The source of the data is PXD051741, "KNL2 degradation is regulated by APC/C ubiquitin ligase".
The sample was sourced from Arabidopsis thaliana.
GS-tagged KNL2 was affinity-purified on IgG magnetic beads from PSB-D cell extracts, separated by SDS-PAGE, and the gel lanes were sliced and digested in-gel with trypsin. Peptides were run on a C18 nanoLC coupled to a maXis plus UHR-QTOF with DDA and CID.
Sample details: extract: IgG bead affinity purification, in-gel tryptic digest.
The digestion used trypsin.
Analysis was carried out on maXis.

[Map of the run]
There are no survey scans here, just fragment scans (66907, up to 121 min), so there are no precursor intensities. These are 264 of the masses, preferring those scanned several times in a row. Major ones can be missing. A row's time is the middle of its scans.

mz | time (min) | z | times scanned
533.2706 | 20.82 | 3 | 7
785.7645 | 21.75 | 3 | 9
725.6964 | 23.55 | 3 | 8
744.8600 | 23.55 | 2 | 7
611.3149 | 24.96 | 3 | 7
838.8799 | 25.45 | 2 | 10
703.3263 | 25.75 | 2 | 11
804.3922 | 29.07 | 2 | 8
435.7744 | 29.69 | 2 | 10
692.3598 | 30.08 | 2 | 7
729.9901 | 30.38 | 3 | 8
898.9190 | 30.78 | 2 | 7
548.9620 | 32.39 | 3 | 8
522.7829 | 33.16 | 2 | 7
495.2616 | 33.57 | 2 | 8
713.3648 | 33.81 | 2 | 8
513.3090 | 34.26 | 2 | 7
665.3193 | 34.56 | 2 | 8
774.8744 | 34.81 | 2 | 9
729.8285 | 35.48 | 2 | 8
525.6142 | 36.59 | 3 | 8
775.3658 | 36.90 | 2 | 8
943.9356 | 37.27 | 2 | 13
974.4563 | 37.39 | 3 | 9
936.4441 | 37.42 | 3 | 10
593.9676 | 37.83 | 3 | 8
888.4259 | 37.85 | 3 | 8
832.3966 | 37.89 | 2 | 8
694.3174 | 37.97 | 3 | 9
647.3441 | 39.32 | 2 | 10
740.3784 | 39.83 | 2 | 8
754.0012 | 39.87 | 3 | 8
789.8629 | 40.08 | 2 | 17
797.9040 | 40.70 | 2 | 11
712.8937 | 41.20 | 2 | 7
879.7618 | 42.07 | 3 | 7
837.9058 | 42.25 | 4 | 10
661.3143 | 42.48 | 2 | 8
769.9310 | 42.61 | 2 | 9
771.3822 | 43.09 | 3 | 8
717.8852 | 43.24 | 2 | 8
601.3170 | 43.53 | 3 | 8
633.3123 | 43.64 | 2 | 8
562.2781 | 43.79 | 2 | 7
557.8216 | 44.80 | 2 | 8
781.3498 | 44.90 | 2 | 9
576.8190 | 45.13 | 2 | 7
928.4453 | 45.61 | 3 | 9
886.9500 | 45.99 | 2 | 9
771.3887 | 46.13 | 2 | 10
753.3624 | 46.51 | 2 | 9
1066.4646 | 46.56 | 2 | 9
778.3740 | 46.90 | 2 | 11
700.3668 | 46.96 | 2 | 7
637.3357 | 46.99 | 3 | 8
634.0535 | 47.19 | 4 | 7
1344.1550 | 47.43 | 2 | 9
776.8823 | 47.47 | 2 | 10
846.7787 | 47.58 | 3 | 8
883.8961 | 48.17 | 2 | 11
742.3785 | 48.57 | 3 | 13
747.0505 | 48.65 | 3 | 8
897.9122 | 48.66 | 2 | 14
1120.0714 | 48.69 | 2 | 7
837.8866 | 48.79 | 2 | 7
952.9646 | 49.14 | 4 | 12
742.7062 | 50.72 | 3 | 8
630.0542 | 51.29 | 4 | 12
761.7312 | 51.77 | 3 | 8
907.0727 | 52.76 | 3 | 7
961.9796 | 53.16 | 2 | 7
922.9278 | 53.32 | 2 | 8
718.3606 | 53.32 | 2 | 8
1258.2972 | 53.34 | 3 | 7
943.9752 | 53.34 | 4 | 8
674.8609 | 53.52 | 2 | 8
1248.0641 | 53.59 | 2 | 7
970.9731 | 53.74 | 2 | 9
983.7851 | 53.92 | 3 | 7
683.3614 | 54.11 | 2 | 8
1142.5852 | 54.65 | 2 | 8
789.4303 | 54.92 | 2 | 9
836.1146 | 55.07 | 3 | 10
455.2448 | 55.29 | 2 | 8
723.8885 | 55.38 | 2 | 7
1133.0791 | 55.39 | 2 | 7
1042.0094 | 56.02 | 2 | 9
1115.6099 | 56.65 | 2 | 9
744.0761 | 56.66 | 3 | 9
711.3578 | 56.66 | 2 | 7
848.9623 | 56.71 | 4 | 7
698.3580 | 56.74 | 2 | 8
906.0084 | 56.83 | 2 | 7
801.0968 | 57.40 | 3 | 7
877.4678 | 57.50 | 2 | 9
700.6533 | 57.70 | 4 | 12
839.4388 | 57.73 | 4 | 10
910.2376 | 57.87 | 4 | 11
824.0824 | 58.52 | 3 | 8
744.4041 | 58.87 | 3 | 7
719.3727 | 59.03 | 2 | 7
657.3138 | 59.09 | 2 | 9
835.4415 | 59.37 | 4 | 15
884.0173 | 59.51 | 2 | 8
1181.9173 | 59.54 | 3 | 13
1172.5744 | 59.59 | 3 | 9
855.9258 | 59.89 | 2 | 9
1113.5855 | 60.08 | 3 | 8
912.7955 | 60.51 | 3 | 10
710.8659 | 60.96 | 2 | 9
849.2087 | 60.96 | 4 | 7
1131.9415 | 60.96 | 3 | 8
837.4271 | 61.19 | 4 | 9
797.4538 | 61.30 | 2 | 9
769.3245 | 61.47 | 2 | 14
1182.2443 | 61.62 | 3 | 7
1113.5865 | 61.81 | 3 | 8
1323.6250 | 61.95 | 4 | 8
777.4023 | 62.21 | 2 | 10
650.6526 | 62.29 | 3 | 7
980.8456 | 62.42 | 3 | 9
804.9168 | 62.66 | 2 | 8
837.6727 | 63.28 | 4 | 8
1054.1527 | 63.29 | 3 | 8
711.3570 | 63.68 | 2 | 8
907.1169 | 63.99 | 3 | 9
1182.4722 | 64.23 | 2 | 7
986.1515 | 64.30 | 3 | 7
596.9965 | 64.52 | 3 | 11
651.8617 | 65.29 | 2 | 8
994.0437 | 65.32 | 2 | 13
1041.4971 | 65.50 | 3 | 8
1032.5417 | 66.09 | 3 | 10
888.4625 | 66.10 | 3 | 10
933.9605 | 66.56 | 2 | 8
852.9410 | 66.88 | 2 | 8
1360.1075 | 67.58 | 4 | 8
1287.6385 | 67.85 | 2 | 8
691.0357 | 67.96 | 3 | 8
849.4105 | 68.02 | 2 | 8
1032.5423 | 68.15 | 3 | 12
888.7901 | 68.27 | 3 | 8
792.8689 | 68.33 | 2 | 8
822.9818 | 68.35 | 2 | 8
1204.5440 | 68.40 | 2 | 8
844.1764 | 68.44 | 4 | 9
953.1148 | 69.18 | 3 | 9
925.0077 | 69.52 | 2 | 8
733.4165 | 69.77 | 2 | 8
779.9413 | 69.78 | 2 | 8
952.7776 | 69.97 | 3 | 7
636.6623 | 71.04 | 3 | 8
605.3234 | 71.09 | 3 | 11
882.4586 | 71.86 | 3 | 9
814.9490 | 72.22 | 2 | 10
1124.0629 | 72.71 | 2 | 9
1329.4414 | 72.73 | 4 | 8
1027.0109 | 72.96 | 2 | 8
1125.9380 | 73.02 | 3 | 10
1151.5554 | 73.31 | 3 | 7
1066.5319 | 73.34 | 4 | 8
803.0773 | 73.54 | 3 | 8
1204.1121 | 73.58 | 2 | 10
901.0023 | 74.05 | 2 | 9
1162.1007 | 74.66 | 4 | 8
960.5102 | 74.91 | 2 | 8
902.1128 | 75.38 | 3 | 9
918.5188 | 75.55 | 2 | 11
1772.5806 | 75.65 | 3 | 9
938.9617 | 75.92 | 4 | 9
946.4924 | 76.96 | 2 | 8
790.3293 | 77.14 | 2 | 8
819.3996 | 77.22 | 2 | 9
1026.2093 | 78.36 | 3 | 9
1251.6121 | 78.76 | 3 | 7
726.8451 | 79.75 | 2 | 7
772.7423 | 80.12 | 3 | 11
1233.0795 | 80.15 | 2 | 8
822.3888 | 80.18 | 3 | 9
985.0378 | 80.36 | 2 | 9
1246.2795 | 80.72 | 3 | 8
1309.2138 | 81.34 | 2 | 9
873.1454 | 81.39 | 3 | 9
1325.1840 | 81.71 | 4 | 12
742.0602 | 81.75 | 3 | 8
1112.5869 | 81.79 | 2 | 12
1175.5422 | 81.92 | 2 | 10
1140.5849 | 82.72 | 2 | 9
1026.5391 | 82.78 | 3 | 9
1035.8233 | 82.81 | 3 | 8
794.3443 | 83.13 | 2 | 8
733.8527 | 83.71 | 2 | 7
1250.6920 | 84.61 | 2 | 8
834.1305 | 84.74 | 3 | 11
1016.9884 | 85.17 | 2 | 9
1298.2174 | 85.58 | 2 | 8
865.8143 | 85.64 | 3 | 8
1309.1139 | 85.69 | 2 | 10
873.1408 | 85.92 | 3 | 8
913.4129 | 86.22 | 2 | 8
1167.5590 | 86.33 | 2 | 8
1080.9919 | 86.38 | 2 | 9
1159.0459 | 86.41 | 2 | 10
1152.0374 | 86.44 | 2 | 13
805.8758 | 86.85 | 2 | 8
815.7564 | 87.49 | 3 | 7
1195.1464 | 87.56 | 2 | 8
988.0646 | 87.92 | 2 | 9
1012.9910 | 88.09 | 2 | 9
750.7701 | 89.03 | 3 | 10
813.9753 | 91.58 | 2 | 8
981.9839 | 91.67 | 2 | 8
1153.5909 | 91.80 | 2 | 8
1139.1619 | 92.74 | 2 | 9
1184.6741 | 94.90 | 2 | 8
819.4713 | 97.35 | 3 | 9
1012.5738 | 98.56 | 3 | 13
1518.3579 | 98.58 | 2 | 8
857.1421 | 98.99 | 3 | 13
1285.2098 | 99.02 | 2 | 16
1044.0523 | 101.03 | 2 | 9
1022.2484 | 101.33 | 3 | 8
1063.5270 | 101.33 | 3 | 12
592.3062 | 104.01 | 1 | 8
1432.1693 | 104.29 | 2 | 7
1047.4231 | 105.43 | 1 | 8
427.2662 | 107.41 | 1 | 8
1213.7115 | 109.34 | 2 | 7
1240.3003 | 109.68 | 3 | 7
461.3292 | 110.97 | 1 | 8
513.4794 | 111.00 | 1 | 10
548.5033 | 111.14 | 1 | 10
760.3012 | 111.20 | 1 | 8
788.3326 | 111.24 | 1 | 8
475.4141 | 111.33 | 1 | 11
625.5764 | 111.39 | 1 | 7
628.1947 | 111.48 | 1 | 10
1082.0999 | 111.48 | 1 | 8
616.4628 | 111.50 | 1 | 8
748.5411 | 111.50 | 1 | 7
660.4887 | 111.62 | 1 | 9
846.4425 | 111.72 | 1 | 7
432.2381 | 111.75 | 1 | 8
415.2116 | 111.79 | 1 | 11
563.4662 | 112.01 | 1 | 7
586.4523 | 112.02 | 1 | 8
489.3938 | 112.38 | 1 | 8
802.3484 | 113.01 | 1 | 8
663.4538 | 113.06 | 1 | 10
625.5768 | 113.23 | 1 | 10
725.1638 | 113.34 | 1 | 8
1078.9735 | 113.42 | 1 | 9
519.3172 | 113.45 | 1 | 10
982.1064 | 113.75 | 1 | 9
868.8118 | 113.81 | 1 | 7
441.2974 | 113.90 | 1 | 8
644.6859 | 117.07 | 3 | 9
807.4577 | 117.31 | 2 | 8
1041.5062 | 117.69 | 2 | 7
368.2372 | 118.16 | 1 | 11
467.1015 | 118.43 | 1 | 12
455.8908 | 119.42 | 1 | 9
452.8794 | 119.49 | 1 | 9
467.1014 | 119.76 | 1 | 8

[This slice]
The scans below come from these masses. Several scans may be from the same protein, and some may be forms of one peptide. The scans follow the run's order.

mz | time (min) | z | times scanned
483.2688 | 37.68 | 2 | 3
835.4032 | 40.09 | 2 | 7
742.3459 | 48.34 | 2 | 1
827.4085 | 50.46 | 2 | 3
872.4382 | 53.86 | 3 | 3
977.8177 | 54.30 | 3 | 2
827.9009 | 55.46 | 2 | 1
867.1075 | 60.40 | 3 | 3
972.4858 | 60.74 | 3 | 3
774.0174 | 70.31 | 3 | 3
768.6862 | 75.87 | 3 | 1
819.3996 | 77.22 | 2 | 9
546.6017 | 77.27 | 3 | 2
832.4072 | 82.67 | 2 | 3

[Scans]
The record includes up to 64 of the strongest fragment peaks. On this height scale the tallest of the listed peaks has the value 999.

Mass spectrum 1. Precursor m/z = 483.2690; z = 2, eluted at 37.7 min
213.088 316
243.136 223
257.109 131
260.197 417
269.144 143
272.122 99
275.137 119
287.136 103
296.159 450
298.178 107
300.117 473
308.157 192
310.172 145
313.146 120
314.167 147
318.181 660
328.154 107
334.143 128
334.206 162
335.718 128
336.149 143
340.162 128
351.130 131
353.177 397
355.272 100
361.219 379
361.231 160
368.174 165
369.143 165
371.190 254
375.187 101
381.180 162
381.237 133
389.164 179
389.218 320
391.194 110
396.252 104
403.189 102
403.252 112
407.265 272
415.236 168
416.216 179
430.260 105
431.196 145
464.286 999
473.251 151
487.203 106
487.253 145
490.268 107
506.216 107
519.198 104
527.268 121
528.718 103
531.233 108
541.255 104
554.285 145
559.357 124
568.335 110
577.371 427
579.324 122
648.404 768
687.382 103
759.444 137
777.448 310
Assigned peaks: 260.197 (y2), 407.265 (y3), 464.286 (y4), 577.371 (y5), 648.404 (y6), 777.448 (y7), 389.164 (b4), 759.444 (y7-H2O), 300.117 (b3-H2O), 541.255 (b6-H2O), 318.181 (internal-LGF), 371.190 (internal-EALG), 389.218 (internal-ALGF)
Peptide: STEALGFLK
Probability: 50%
Not ruled out: STEAIGFLK (confidence 50%)
Mass alone cannot separate the I and L versions.

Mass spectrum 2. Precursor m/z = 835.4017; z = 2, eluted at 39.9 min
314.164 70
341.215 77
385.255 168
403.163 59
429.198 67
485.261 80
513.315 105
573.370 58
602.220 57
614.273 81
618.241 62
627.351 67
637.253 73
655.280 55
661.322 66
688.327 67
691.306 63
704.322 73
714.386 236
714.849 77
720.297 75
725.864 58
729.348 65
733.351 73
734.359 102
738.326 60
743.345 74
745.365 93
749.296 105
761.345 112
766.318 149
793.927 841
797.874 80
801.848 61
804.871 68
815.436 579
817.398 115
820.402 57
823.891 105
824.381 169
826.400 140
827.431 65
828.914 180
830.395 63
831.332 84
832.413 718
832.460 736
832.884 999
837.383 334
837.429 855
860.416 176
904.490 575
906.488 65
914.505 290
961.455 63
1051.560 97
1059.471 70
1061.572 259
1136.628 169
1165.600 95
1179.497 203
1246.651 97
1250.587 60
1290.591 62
Assigned peaks: 573.370 (y5), 904.490 (y8), 1051.560 (y9), 1165.600 (y10), 734.359 (y13^2+), 766.318 (b7), 602.220 (b6-NH3), 749.296 (b7-NH3), 738.326 (a7), 826.400 (precursor-H2O^2+)
Peptide: AMTSNNFPSM[Oxidation]SVVLR
Probability: 90%

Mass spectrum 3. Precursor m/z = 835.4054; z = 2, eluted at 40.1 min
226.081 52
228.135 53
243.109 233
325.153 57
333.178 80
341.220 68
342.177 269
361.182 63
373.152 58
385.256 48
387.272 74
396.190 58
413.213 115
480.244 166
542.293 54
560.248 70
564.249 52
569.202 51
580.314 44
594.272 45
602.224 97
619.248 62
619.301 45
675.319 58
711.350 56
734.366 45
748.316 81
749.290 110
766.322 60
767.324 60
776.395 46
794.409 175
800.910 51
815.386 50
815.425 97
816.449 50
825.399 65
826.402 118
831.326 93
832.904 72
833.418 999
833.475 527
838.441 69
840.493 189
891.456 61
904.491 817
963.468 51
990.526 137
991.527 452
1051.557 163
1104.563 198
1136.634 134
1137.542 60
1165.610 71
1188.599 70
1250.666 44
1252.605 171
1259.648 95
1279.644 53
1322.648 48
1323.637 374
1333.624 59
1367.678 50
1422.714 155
Same precursor as scan 2 and at about the same time. The peaks in common include scan 2's b7, y8, y9, y10 and y13^2+.
Assigned peaks: 387.272 (y3), 904.491 (y8), 1051.557 (y9), 1165.610 (y10), 1279.644 (y11), 734.366 (y13^2+), 619.248 (b6), 766.322 (b7), 840.493 (y8-CH4SO), 373.152 (b4-H2O), 602.224 (b6-NH3), 748.316 (b7-H2O), 749.290 (b7-NH3), 826.402 (precursor-H2O^2+), 767.324 (b7 isotope)
Peptide: AMTSNNFPSM[Oxidation]SVVLR
Probability: 90%

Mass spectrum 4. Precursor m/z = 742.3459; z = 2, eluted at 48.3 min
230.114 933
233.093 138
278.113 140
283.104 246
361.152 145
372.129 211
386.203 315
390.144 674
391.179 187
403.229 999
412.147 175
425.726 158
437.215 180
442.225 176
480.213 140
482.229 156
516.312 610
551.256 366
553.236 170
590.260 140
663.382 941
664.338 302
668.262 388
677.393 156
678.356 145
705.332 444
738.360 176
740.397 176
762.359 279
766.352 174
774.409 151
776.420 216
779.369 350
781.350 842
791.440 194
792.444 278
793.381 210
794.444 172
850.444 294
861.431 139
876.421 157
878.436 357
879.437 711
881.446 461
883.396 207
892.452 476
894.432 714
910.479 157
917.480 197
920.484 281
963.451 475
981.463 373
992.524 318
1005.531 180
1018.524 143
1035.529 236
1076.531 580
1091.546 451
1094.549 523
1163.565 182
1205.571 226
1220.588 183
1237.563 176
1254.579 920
Assigned peaks: 230.114 (y2), 390.144 (y3), 590.260 (y5), 553.236 (b5), 668.262 (b6), 781.350 (b7), 391.179 (b7^2+), 894.432 (b8), 981.463 (b9), 1094.549 (b10), 1254.579 (b11), 876.421 (b8-H2O), 963.451 (b9-H2O), 482.229 (b9-H2O^2+), 1076.531 (b10-H2O), 1237.563 (b11-NH3), 361.152 (internal-SLC[Carbamidomethyl])
Peptide: HSEAQDLLSLC[Carbamidomethyl]PN
Probability: 99%

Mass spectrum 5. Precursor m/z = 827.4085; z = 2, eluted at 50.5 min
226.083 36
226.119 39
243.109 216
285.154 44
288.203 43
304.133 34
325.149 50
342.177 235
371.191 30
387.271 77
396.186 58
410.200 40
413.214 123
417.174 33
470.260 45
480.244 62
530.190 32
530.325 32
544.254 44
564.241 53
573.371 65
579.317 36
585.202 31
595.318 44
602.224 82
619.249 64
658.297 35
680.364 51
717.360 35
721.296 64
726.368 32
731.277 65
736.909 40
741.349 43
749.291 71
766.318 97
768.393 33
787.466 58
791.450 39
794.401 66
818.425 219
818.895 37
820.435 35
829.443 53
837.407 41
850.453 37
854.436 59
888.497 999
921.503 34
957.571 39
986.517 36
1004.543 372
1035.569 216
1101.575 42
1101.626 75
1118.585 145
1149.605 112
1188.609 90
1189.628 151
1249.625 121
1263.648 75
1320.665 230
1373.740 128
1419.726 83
Compared with scan 2, this peptide measures about 15.99 Da lighter. Shared peaks include that scan's b7 and y5. Moved by the same mass, divided by the ion's charge: scan 2's y8 to 888.497, y9 to 1035.569, y10 to 1149.605, y13^2+ to 726.368.
Assigned peaks: 288.203 (y2), 387.271 (y3), 573.371 (y5), 791.450 (y7), 888.497 (y8), 1035.569 (y9), 1149.605 (y10), 1263.648 (y11), 726.368 (y13^2+), 304.133 (b3), 619.249 (b6), 766.318 (b7), 717.360 (y13-H2O^2+), 602.224 (b6-NH3), 749.291 (b7-NH3), 818.895 (precursor-NH3^2+), 417.174 (internal-TSNN)
Peptide: AMTSNNFPSMSVVLR
Probability: 99%

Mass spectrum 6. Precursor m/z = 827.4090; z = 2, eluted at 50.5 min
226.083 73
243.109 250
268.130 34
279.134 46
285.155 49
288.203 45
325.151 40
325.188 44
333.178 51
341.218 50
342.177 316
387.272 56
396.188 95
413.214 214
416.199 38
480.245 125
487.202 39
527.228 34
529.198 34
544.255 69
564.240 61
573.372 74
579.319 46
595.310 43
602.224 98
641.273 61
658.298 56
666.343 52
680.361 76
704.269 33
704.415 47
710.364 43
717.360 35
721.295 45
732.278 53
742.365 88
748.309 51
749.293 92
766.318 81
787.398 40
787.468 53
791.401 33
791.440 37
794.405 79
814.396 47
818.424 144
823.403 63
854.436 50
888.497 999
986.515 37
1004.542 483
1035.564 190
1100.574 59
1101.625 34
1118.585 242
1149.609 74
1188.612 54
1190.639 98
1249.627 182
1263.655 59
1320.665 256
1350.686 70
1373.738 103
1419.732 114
The same precursor as scan 5 and at about the same time. Shared peaks include that scan's y2, y3, y5, y7, y8, y9, y10 and y11.
Assigned peaks: 288.203 (y2), 387.272 (y3), 573.372 (y5), 704.415 (y6), 791.440 (y7), 888.497 (y8), 1035.564 (y9), 1149.609 (y10), 1263.655 (y11), 1350.686 (y12), 766.318 (b7), 717.360 (y13-H2O^2+), 487.202 (b5-H2O), 602.224 (b6-NH3), 748.309 (b7-H2O), 749.293 (b7-NH3)
Peptide: AMTSNNFPSMSVVLR
Probability: 99%

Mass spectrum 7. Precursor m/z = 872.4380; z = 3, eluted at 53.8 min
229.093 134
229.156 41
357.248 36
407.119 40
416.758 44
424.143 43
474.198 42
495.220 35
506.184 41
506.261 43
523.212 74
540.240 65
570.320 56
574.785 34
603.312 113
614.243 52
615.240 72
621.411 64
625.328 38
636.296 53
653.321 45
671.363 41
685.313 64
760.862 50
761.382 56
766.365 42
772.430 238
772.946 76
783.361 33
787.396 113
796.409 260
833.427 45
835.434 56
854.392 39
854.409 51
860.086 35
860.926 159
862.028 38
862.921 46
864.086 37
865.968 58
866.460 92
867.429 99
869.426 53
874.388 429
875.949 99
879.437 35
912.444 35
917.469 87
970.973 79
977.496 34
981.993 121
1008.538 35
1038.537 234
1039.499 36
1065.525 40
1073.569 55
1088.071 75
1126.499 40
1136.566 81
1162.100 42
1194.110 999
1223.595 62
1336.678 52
Assigned peaks: 229.156 (y2), 357.248 (y3), 787.396 (y14^2+), 860.926 (y15^2+), 917.469 (y16^2+), 981.993 (y17^2+), 1038.537 (y18^2+), 1088.071 (y19^2+), 1194.110 (y21^2+), 796.409 (y21^3+), 229.093 (b2), 540.240 (b5), 653.321 (b6), 1136.566 (y20-H2O^2+), 424.143 (b4-NH3), 523.212 (b5-NH3), 636.296 (b6-NH3), 625.328 (a6)
Peptide: NNPDVLELFNTM[Oxidation]KPNESAVEKPL
Probability: 90%

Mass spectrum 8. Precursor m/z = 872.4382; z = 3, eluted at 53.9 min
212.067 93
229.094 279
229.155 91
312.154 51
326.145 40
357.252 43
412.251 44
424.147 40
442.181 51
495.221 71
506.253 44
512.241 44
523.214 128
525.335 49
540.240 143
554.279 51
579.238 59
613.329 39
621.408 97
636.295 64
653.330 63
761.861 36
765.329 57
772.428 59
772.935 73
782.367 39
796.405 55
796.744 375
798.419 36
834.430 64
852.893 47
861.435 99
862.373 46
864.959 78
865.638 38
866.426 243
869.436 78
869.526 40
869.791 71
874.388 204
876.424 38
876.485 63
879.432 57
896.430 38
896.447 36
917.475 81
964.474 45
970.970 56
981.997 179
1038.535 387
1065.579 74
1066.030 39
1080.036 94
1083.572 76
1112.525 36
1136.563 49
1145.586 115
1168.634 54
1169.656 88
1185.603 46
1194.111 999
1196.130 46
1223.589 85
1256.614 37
The same precursor as scan 7 and at about the same time. The peaks in common include scan 7's b6, y2, y3, y16^2+, y17^2+, y18^2+, y21^2+ and y21^3+.
Assigned peaks: 229.155 (y2), 357.252 (y3), 1083.572 (y10), 917.475 (y16^2+), 981.997 (y17^2+), 1038.535 (y18^2+), 1145.586 (y20^2+), 1194.111 (y21^2+), 796.405 (y21^3+), 834.430 (y22^3+), 229.094 (b2), 326.145 (b3), 540.240 (b5), 653.330 (b6), 782.367 (b7), 1185.603 (y21-NH3^2+), 212.067 (b2-NH3), 424.147 (b4-NH3), 523.214 (b5-NH3), 636.295 (b6-NH3), 866.426 (precursor-H2O^3+), 312.154 (internal-PDV), 554.279 (internal-PDVLE)
Peptide: NNPDVLELFNTM[Oxidation]KPNESAVEKPL
Probability: 90%

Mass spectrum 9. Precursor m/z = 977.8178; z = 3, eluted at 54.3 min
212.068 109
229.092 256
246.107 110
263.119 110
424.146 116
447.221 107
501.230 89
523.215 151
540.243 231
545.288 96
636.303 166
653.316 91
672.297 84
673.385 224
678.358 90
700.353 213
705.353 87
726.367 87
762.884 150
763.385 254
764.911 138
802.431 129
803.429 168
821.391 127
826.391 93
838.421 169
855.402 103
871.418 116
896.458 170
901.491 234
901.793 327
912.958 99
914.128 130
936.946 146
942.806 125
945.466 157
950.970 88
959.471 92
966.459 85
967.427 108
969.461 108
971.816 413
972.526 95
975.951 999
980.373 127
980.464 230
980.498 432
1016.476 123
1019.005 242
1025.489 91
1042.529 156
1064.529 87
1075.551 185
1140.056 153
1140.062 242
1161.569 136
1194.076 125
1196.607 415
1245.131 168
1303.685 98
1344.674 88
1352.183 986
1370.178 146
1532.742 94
Relative to scan 8, this peptide measures about 316.14 Da heavier. Shared peaks include scan 8's b2, b5 and b6. Shifted by that mass, divided by the ion's charge: scan 8's y2 to 545.288 (y6 here), y3 to 673.385 (y7 here), y16^2+ to 1075.551 (y20^2+ here), y17^2+ to 1140.062 (y21^2+ here), y18^2+ to 1196.607 (y22^2+ here).
Assigned peaks: 545.288 (y6), 673.385 (y7), 802.431 (y8), 901.491 (y9), 972.526 (y10), 700.353 (y14^2+), 945.466 (y18^2+), 1019.005 (y19^2+), 1075.551 (y20^2+), 1140.062 (y21^2+), 1196.607 (y22^2+), 1352.183 (y25^2+), 901.793 (y25^3+), 229.092 (b2), 540.243 (b5), 653.316 (b6), 1042.529 (b9), 1532.742 (b13), 936.946 (b16^2+), 980.464 (b17^2+), 1194.076 (b21^2+), 1370.178 (b25^2+), 246.107 (y3-H2O), 212.068 (b2-NH3), 424.146 (b4-NH3), 523.215 (b5-NH3), 636.303 (b6-NH3), 1025.489 (b9-NH3), 971.816 (precursor-H2O^3+)
Peptide: NNPDVLELFNTM[Oxidation]KPNESAVEKPLAASS
Probability: 99%

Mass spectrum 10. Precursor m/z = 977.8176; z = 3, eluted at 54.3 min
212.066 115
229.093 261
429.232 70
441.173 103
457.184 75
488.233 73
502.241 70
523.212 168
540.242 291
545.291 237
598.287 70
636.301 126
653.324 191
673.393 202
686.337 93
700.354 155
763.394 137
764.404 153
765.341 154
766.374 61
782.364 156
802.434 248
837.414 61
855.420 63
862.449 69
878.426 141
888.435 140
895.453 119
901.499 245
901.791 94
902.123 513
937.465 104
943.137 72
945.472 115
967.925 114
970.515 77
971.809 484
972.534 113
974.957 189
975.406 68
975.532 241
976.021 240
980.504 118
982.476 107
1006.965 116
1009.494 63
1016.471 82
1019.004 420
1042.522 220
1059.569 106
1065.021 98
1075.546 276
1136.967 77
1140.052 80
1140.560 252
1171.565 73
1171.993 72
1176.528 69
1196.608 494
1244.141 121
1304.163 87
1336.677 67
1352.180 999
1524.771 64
The same precursor as scan 9 and at about the same time. The peaks in common include scan 9's y14^2+, y18^2+, y19^2+, y20^2+, y21^2+, y22^2+, y25^2+ and y25^3+.
Assigned peaks: 545.291 (y6), 673.393 (y7), 802.434 (y8), 901.499 (y9), 972.534 (y10), 1059.569 (y11), 700.354 (y14^2+), 764.404 (y15^2+), 888.435 (y17^2+), 945.472 (y18^2+), 1019.004 (y19^2+), 1075.546 (y20^2+), 1140.052 (y21^2+), 1196.608 (y22^2+), 1352.180 (y25^2+), 901.791 (y25^3+), 229.093 (b2), 441.173 (b4), 540.242 (b5), 653.324 (b6), 782.364 (b7), 895.453 (b8), 1042.522 (b9), 212.066 (b2-NH3), 523.212 (b5-NH3), 636.301 (b6-NH3), 765.341 (b7-NH3), 878.426 (b8-NH3), 1006.965 (b18-H2O^2+), 971.809 (precursor-H2O^3+), 598.287 (internal-PNESAV)
Peptide: NNPDVLELFNTM[Oxidation]KPNESAVEKPLAASS
Probability: 99%

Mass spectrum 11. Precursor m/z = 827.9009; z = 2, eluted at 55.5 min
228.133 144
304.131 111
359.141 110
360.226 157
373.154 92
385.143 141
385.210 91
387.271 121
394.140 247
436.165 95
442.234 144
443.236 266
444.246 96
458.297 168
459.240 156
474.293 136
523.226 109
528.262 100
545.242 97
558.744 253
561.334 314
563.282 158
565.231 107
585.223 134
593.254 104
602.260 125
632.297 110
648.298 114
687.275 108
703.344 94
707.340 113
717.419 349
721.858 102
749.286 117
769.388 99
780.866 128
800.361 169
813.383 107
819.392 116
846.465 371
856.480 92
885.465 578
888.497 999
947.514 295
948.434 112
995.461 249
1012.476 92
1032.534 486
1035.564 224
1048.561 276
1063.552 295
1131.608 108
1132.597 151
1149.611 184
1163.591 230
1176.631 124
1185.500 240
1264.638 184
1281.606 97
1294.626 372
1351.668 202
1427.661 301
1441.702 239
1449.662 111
Against scan 6, the neutral mass is about 0.98 Da heavier. Recurring here: scan 6's y3, y8, y9 and y10. Shifted by that mass: scan 6's y11 to 1264.638, y12 to 1351.668.
Assigned peaks: 387.271 (y3), 888.497 (y8), 1035.564 (y9), 1149.611 (y10), 1264.638 (y11), 1351.668 (y12), 304.131 (b3), 1131.608 (y10-H2O), 373.154 (b4-H2O), 749.286 (b7-H2O), 819.392 (precursor-NH3^2+)
Peptide: AMTSN[Deamidated]NFPSMSVVLR
Probability: 90%

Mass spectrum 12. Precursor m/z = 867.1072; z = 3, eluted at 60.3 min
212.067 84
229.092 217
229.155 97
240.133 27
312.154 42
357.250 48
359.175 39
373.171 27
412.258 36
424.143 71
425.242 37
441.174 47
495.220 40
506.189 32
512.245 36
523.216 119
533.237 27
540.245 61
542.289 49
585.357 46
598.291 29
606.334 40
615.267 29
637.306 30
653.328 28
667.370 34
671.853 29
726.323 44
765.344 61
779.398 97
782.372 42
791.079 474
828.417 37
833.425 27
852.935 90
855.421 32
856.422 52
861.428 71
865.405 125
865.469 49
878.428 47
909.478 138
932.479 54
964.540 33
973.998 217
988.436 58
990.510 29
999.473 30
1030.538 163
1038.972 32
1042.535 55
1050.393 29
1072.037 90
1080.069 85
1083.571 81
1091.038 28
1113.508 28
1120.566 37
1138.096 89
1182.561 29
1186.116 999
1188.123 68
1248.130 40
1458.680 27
Compared with scan 7, the neutral mass is about 15.99 Da lighter. Shared peaks include that scan's b2, b5, b6, y2 and y3. Shifted by that mass, divided by the ion's charge: scan 7's y14^2+ to 779.398, y15^2+ to 852.935, y16^2+ to 909.478, y17^2+ to 973.998, y18^2+ to 1030.538.
Assigned peaks: 229.155 (y2), 357.250 (y3), 585.357 (y5), 1083.571 (y10), 542.289 (y10^2+), 606.334 (y11^2+), 671.853 (y12^2+), 779.398 (y14^2+), 852.935 (y15^2+), 909.478 (y16^2+), 973.998 (y17^2+), 1030.538 (y18^2+), 1080.069 (y19^2+), 1186.116 (y21^2+), 791.079 (y21^3+), 229.092 (b2), 441.174 (b4), 540.245 (b5), 653.328 (b6), 782.372 (b7), 1042.535 (b9), 212.067 (b2-NH3), 424.143 (b4-NH3), 523.216 (b5-NH3), 765.344 (b7-NH3), 878.428 (b8-NH3), 855.421 (b15-H2O^2+), 999.473 (b18-NH3^2+), 1113.508 (b20-NH3^2+), 512.245 (a5), 861.428 (precursor-NH3^3+), 312.154 (internal-PDV), 425.242 (internal-PDVL), 667.370 (internal-PDVLEL)
Peptide: NNPDVLELFNTMKPNESAVEKPL
Probability: 99%

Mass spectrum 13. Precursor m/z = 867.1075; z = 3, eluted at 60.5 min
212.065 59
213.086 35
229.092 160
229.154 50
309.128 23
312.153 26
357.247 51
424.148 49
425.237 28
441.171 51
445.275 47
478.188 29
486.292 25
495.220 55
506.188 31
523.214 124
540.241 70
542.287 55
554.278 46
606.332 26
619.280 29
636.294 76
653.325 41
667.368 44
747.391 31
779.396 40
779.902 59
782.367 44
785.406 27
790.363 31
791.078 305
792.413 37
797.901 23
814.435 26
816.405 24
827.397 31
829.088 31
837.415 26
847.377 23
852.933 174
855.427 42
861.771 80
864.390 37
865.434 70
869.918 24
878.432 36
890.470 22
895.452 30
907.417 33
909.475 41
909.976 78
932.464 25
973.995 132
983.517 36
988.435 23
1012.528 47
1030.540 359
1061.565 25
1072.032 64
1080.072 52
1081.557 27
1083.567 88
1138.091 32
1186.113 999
The same precursor as scan 12 and at about the same time. The peaks in common include scan 12's y14^2+, y15^2+, y16^2+, y17^2+, y18^2+, y19^2+, y21^2+ and y21^3+.
Assigned peaks: 229.154 (y2), 357.247 (y3), 486.292 (y4), 1083.567 (y10), 542.287 (y10^2+), 606.332 (y11^2+), 779.396 (y14^2+), 852.933 (y15^2+), 909.475 (y16^2+), 973.995 (y17^2+), 1030.540 (y18^2+), 1080.072 (y19^2+), 1186.113 (y21^2+), 791.078 (y21^3+), 829.088 (y22^3+), 229.092 (b2), 441.171 (b4), 540.241 (b5), 653.325 (b6), 782.367 (b7), 895.452 (b8), 212.065 (b2-NH3), 424.148 (b4-NH3), 523.214 (b5-NH3), 636.294 (b6-NH3), 878.432 (b8-NH3), 213.086 (internal-PD), 312.153 (internal-PDV), 425.237 (internal-PDVL), 554.278 (internal-PDVLE), 667.368 (internal-PDVLEL), 779.902 (y14^2+ isotope), 909.976 (y16^2+ isotope)
Peptide: NNPDVLELFNTMKPNESAVEKPL
Probability: 99%

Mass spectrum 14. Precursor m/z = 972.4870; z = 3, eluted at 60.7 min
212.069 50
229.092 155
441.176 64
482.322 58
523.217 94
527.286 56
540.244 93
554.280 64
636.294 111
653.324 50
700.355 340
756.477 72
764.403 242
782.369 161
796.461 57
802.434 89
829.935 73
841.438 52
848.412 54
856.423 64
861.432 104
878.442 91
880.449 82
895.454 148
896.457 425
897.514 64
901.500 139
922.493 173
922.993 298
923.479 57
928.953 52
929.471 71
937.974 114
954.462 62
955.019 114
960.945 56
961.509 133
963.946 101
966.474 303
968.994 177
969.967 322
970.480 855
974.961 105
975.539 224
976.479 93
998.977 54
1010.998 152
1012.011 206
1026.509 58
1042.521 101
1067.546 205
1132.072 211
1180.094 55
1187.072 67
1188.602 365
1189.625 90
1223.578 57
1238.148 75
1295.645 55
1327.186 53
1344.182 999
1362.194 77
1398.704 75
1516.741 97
Against scan 10, this peptide measures about 15.99 Da lighter. The peaks in common include scan 10's b6, b7, b8, b9, y8, y9, y14^2+ and y15^2+. Shifted by that mass, divided by the ion's charge: that scan's y17^2+ to 880.449, y19^2+ to 1010.998, y20^2+ to 1067.546, y21^2+ to 1132.072, y25^2+ to 1344.182.
Assigned peaks: 802.434 (y8), 901.500 (y9), 1188.602 (y12), 700.355 (y14^2+), 764.403 (y15^2+), 829.935 (y16^2+), 880.449 (y17^2+), 1010.998 (y19^2+), 1067.546 (y20^2+), 1132.072 (y21^2+), 1238.148 (y23^2+), 1295.645 (y24^2+), 1344.182 (y25^2+), 896.457 (y25^3+), 229.092 (b2), 441.176 (b4), 540.244 (b5), 653.324 (b6), 782.369 (b7), 895.454 (b8), 1042.521 (b9), 1516.741 (b13), 928.953 (b16^2+), 1362.194 (b25^2+), 527.286 (y6-H2O), 1180.094 (y22-NH3^2+), 212.069 (b2-NH3), 523.217 (b5-NH3), 636.294 (b6-NH3), 878.442 (b8-NH3), 963.946 (b17-NH3^2+), 998.977 (b18-H2O^2+), 966.474 (precursor-H2O^3+), 554.280 (internal-PDVLE)
Peptide: NNPDVLELFNTMKPNESAVEKPLAASS
Probability: 99%

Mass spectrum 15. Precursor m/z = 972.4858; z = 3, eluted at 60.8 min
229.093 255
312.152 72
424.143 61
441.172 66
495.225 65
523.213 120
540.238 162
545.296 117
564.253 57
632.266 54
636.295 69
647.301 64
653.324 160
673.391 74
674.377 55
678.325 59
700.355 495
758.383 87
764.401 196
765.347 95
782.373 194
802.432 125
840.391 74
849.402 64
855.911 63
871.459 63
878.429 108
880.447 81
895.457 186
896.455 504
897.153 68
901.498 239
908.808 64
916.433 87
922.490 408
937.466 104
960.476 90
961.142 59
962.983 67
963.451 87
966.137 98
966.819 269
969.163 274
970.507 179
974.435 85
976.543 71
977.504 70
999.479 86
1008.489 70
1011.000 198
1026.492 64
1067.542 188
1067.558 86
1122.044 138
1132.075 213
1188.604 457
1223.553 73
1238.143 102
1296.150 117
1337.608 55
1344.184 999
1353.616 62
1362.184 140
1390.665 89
The same precursor as scan 14 and at about the same time. Shared peaks include scan 14's y15^2+, y17^2+, y19^2+, y20^2+, y21^2+, y23^2+, y25^2+ and y25^3+.
Assigned peaks: 545.296 (y6), 673.391 (y7), 802.432 (y8), 901.498 (y9), 1188.604 (y12), 700.355 (y14^2+), 764.401 (y15^2+), 880.447 (y17^2+), 937.466 (y18^2+), 1011.000 (y19^2+), 1067.542 (y20^2+), 1132.075 (y21^2+), 1238.143 (y23^2+), 1344.184 (y25^2+), 896.455 (y25^3+), 229.093 (b2), 441.172 (b4), 540.238 (b5), 653.324 (b6), 782.373 (b7), 895.457 (b8), 1122.044 (b20^2+), 1362.184 (b25^2+), 424.143 (b4-NH3), 523.213 (b5-NH3), 636.295 (b6-NH3), 765.347 (b7-NH3), 878.429 (b8-NH3), 855.911 (b15-NH3^2+), 963.451 (b17-H2O^2+), 999.479 (b18-NH3^2+), 966.819 (precursor-NH3^3+), 312.152 (internal-PDV)
Peptide: NNPDVLELFNTMKPNESAVEKPLAASS
Probability: 99%

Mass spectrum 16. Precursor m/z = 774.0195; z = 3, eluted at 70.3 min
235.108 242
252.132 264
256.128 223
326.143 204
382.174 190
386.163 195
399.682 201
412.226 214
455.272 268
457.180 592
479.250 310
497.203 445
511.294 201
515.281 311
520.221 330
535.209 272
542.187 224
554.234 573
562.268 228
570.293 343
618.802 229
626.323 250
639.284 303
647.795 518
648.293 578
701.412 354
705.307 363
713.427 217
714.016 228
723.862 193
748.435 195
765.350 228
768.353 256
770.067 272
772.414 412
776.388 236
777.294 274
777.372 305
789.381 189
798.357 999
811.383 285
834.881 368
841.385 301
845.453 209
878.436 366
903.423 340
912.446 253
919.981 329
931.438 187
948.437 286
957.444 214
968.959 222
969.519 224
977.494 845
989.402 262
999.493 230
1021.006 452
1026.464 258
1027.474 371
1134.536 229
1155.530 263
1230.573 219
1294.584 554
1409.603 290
Assigned peaks: 479.250 (y5), 626.323 (y6), 789.381 (y7), 903.423 (y8), 1294.584 (y11), 647.795 (y11^2+), 1409.603 (y12), 705.307 (y12^2+), 457.180 (b4), 554.234 (b5), 326.143 (b6^2+), 798.357 (b7), 399.682 (b7^2+), 1026.464 (b9), 562.268 (b10^2+), 639.284 (y11-NH3^2+), 768.353 (precursor-NH3^3+), 570.293 (internal-PPFID), 648.293 (y11^2+ isotope)
Peptide: DHGFPPFIDPFM[Oxidation]NYFSSTGK
Probability: 99%

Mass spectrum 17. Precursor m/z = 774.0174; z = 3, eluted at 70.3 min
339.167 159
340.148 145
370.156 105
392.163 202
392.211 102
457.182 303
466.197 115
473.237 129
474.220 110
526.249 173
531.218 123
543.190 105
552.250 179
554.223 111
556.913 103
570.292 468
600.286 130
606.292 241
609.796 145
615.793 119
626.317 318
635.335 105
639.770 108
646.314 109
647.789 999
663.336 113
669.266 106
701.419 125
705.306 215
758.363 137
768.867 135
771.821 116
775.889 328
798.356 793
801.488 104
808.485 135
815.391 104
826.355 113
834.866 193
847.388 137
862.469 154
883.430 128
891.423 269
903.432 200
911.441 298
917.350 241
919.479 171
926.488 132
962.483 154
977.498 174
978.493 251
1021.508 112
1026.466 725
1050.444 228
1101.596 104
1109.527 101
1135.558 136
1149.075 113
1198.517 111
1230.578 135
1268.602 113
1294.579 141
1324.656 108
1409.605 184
Same precursor as scan 16 and at about the same time. Recurring here: that scan's b7, b9, y6, y8, y11, y11^2+, y12 and y12^2+.
Assigned peaks: 392.211 (y4), 626.317 (y6), 903.432 (y8), 1050.444 (y9), 1294.579 (y11), 647.789 (y11^2+), 1409.605 (y12), 705.306 (y12^2+), 457.182 (b4), 798.356 (b7), 911.441 (b8), 1026.466 (b9), 1230.578 (y11-CH4SO), 615.793 (y11-CH4SO^2+), 392.163 (internal-PFM[Oxidation]), 473.237 (internal-PFID), 570.292 (internal-PPFID), 669.266 (internal-PFM[Oxidation]NY)
Peptide: DHGFPPFIDPFM[Oxidation]NYFSSTGK
Probability: 90%

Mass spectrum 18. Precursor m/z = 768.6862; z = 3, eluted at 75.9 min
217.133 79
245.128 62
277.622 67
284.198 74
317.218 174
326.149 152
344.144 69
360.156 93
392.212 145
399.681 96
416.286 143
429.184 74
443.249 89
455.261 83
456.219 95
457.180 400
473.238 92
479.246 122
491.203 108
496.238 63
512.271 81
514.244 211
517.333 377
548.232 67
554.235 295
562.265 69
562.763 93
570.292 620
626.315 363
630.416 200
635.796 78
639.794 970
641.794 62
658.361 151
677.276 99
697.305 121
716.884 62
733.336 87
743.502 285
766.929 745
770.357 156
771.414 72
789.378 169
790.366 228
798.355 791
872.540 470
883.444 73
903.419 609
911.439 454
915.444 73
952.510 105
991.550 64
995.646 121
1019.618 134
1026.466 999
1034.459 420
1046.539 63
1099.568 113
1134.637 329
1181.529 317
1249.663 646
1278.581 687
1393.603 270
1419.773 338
Against scan 17, this peptide measures about 15.99 Da lighter. Shared peaks include that scan's b4, b7, b8, b9, y4, y6 and y8. Moved by the same mass, divided by the ion's charge: scan 17's y9 to 1034.459, y11 to 1278.581, y11^2+ to 639.794, y12 to 1393.603, y12^2+ to 697.305.
Assigned peaks: 392.212 (y4), 479.246 (y5), 626.315 (y6), 789.378 (y7), 903.419 (y8), 1034.459 (y9), 1181.529 (y10), 1278.581 (y11), 639.794 (y11^2+), 1393.603 (y12), 697.305 (y12^2+), 457.180 (b4), 554.235 (b5), 277.622 (b5^2+), 326.149 (b6^2+), 798.355 (b7), 399.681 (b7^2+), 911.439 (b8), 456.219 (b8^2+), 1026.466 (b9), 562.265 (b10^2+), 635.796 (b11^2+), 770.357 (a7), 883.444 (a8), 217.133 (internal-FP-CO), 245.128 (internal-FP), 360.156 (internal-DPF), 455.261 (internal-PPFI), 473.238 (internal-PFID), 570.292 (internal-PPFID), 562.763 (b10^2+ isotope)
Peptide: DHGFPPFIDPFMNYFSSTGK
Probability: 99%

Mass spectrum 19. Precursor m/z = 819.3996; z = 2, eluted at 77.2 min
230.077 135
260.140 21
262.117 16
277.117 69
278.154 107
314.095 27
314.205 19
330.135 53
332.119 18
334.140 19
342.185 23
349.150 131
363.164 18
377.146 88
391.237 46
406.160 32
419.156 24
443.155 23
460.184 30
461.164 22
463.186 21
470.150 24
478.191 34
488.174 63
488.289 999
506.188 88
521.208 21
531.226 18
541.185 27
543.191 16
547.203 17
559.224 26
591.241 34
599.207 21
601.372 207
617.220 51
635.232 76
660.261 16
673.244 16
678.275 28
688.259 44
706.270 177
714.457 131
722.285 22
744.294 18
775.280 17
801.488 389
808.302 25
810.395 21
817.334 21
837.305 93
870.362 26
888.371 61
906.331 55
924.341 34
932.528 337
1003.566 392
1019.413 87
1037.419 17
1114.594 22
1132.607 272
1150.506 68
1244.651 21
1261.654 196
Assigned peaks: 278.154 (y2), 391.237 (y3), 488.289 (y4), 601.372 (y5), 714.457 (y6), 801.488 (y7), 932.528 (y8), 1003.566 (y9), 1132.607 (y10), 1261.654 (y11), 230.077 (b3), 377.146 (b4), 506.188 (b5), 635.232 (b6), 706.270 (b7), 837.305 (b8), 924.341 (b9), 1037.419 (b10), 1150.506 (b11), 260.140 (y2-H2O), 1114.594 (y10-H2O), 488.174 (b5-H2O), 617.220 (b6-H2O), 688.259 (b7-H2O), 906.331 (b9-H2O), 1019.413 (b10-H2O), 349.150 (a4), 478.191 (a5), 678.275 (a7), 810.395 (precursor-H2O^2+), 262.117 (internal-GGF), 277.117 (internal-FE), 314.205 (internal-SLL), 334.140 (internal-GFE), 342.185 (internal-PIM), 406.160 (internal-FEE), 419.156 (internal-EAMS)
Peptide: DGGFEEAMSLLPIMK
Probability: 99%

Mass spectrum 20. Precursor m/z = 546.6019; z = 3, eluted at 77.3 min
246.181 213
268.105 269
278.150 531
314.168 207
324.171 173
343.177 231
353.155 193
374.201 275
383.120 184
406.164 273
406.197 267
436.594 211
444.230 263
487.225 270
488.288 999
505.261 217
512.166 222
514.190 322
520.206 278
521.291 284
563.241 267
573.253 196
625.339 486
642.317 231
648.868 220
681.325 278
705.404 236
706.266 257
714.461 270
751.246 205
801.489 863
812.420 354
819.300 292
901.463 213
Same neutral mass as scan 19, at another charge and at about the same time. The peaks in common include that scan's b7, y2, y4, y6 and y7.
Assigned peaks: 278.150 (y2), 488.288 (y4), 714.461 (y6), 801.489 (y7), 706.266 (b7), 819.300 (b8-H2O)
Peptide: DGGFEEAMSLLPIMK
Probability: 90%

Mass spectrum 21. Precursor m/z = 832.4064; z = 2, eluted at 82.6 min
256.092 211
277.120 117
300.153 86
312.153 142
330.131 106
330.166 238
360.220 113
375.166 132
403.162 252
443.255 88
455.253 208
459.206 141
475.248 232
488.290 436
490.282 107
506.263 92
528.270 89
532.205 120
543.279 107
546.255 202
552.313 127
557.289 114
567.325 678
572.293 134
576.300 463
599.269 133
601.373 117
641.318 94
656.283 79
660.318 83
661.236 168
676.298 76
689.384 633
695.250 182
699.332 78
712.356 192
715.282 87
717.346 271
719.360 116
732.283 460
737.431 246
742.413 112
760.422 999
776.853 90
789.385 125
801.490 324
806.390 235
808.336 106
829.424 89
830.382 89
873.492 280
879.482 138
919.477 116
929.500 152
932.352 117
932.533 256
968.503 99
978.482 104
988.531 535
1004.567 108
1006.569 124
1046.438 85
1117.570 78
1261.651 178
Compared with scan 19, this peptide measures about 26.01 Da heavier. The peaks in common include that scan's y4, y5, y7, y8 and y11. Shifted by that mass: that scan's b3 to 256.092, b4 to 403.162, b5 to 532.205, b7 to 732.283.
Assigned peaks: 488.290 (y4), 601.373 (y5), 801.490 (y7), 932.533 (y8), 1261.651 (y11), 256.092 (b3), 403.162 (b4), 532.205 (b5), 732.283 (b7), 932.352 (b9-H2O), 375.166 (a4), 330.131 (internal-EEA)
Peptide: [Delta:H(2)C(2)]-DGGFEEAMSLLPIMK
Probability: 90%

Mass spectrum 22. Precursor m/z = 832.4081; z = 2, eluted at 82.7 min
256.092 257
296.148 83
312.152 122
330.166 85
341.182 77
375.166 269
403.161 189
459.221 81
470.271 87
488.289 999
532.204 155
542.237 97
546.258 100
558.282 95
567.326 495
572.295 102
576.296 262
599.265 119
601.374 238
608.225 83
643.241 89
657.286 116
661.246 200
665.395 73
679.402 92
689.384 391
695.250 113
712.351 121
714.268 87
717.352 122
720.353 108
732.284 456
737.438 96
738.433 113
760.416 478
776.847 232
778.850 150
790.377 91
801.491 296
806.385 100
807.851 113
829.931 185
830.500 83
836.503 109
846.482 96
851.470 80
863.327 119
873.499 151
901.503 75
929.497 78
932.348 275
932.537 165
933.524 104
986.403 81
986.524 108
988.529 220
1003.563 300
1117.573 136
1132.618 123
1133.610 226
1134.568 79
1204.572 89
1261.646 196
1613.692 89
The same precursor as scan 21 and at about the same time. Recurring here: that scan's b4, b5, b7, y4, y5, y7, y8 and y11.
Assigned peaks: 488.289 (y4), 601.374 (y5), 801.491 (y7), 932.537 (y8), 1003.563 (y9), 1132.618 (y10), 1261.646 (y11), 256.092 (b3), 403.161 (b4), 532.204 (b5), 661.246 (b6), 732.284 (b7), 863.327 (b8), 643.241 (b6-H2O), 714.268 (b7-H2O), 932.348 (b9-H2O), 375.166 (a4)
Peptide: [Delta:H(2)C(2)]-DGGFEEAMSLLPIMK
Probability: 85%

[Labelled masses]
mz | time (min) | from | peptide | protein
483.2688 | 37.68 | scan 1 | STEALGFLK (I or L uncertain) | Pentatricopeptide repeat-containing protein At3g02490, mitochondrial (A0A178UN18)
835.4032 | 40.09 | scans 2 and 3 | AMTSNNFPSM[Oxidation]SVVLR | Pentatricopeptide repeat-containing protein At3g02490, mitochondrial (A0A178UN18)
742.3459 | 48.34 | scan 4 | HSEAQDLLSLC[Carbamidomethyl]PN | Pentatricopeptide repeat-containing protein At3g02490, mitochondrial (A0A178UN18)
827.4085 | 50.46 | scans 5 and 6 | AMTSNNFPSMSVVLR | Pentatricopeptide repeat-containing protein At3g02490, mitochondrial (A0A178UN18)
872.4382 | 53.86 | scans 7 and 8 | NNPDVLELFNTM[Oxidation]KPNESAVEKPL | Pentatricopeptide repeat-containing protein At3g02490, mitochondrial (A0A178UN18)
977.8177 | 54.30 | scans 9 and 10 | NNPDVLELFNTM[Oxidation]KPNESAVEKPLAASS | Pentatricopeptide repeat-containing protein At3g02490, mitochondrial (A0A178UN18)
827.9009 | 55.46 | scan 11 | AMTSN[Deamidated]NFPSMSVVLR | Pentatricopeptide repeat-containing protein At3g02490, mitochondrial (A0A178UN18)
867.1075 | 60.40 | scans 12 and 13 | NNPDVLELFNTMKPNESAVEKPL | Pentatricopeptide repeat-containing protein At3g02490, mitochondrial (A0A178UN18)
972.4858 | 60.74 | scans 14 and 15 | NNPDVLELFNTMKPNESAVEKPLAASS | Pentatricopeptide repeat-containing protein At3g02490, mitochondrial (A0A178UN18)
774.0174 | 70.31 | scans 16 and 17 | DHGFPPFIDPFM[Oxidation]NYFSSTGK | Pentatricopeptide repeat-containing protein At3g02490, mitochondrial (A0A178UN18)
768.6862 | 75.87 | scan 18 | DHGFPPFIDPFMNYFSSTGK | Pentatricopeptide repeat-containing protein At3g02490, mitochondrial (A0A178UN18)
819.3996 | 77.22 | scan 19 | DGGFEEAMSLLPIMK | Pentatricopeptide repeat-containing protein At3g02490, mitochondrial (A0A178UN18)
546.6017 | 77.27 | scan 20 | DGGFEEAMSLLPIMK | Pentatricopeptide repeat-containing protein At3g02490, mitochondrial (A0A178UN18)
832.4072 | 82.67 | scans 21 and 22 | [Delta:H(2)C(2)]-DGGFEEAMSLLPIMK | Pentatricopeptide repeat-containing protein At3g02490, mitochondrial (A0A178UN18)

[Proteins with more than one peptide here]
- Scans 1, 2, 3, 4, 5, 6, 7, 8, 9, 10, 11, 12, 13, 14, 15, 16, 17, 18, 19, 20, 21 and 22: 7 peptides of Pentatricopeptide repeat-containing protein At3g02490, mitochondrial (AXX17_At5g15550, A0A178UN18). These scans cover residues 556-614, 625-637 and 641-667 of its 667 residues.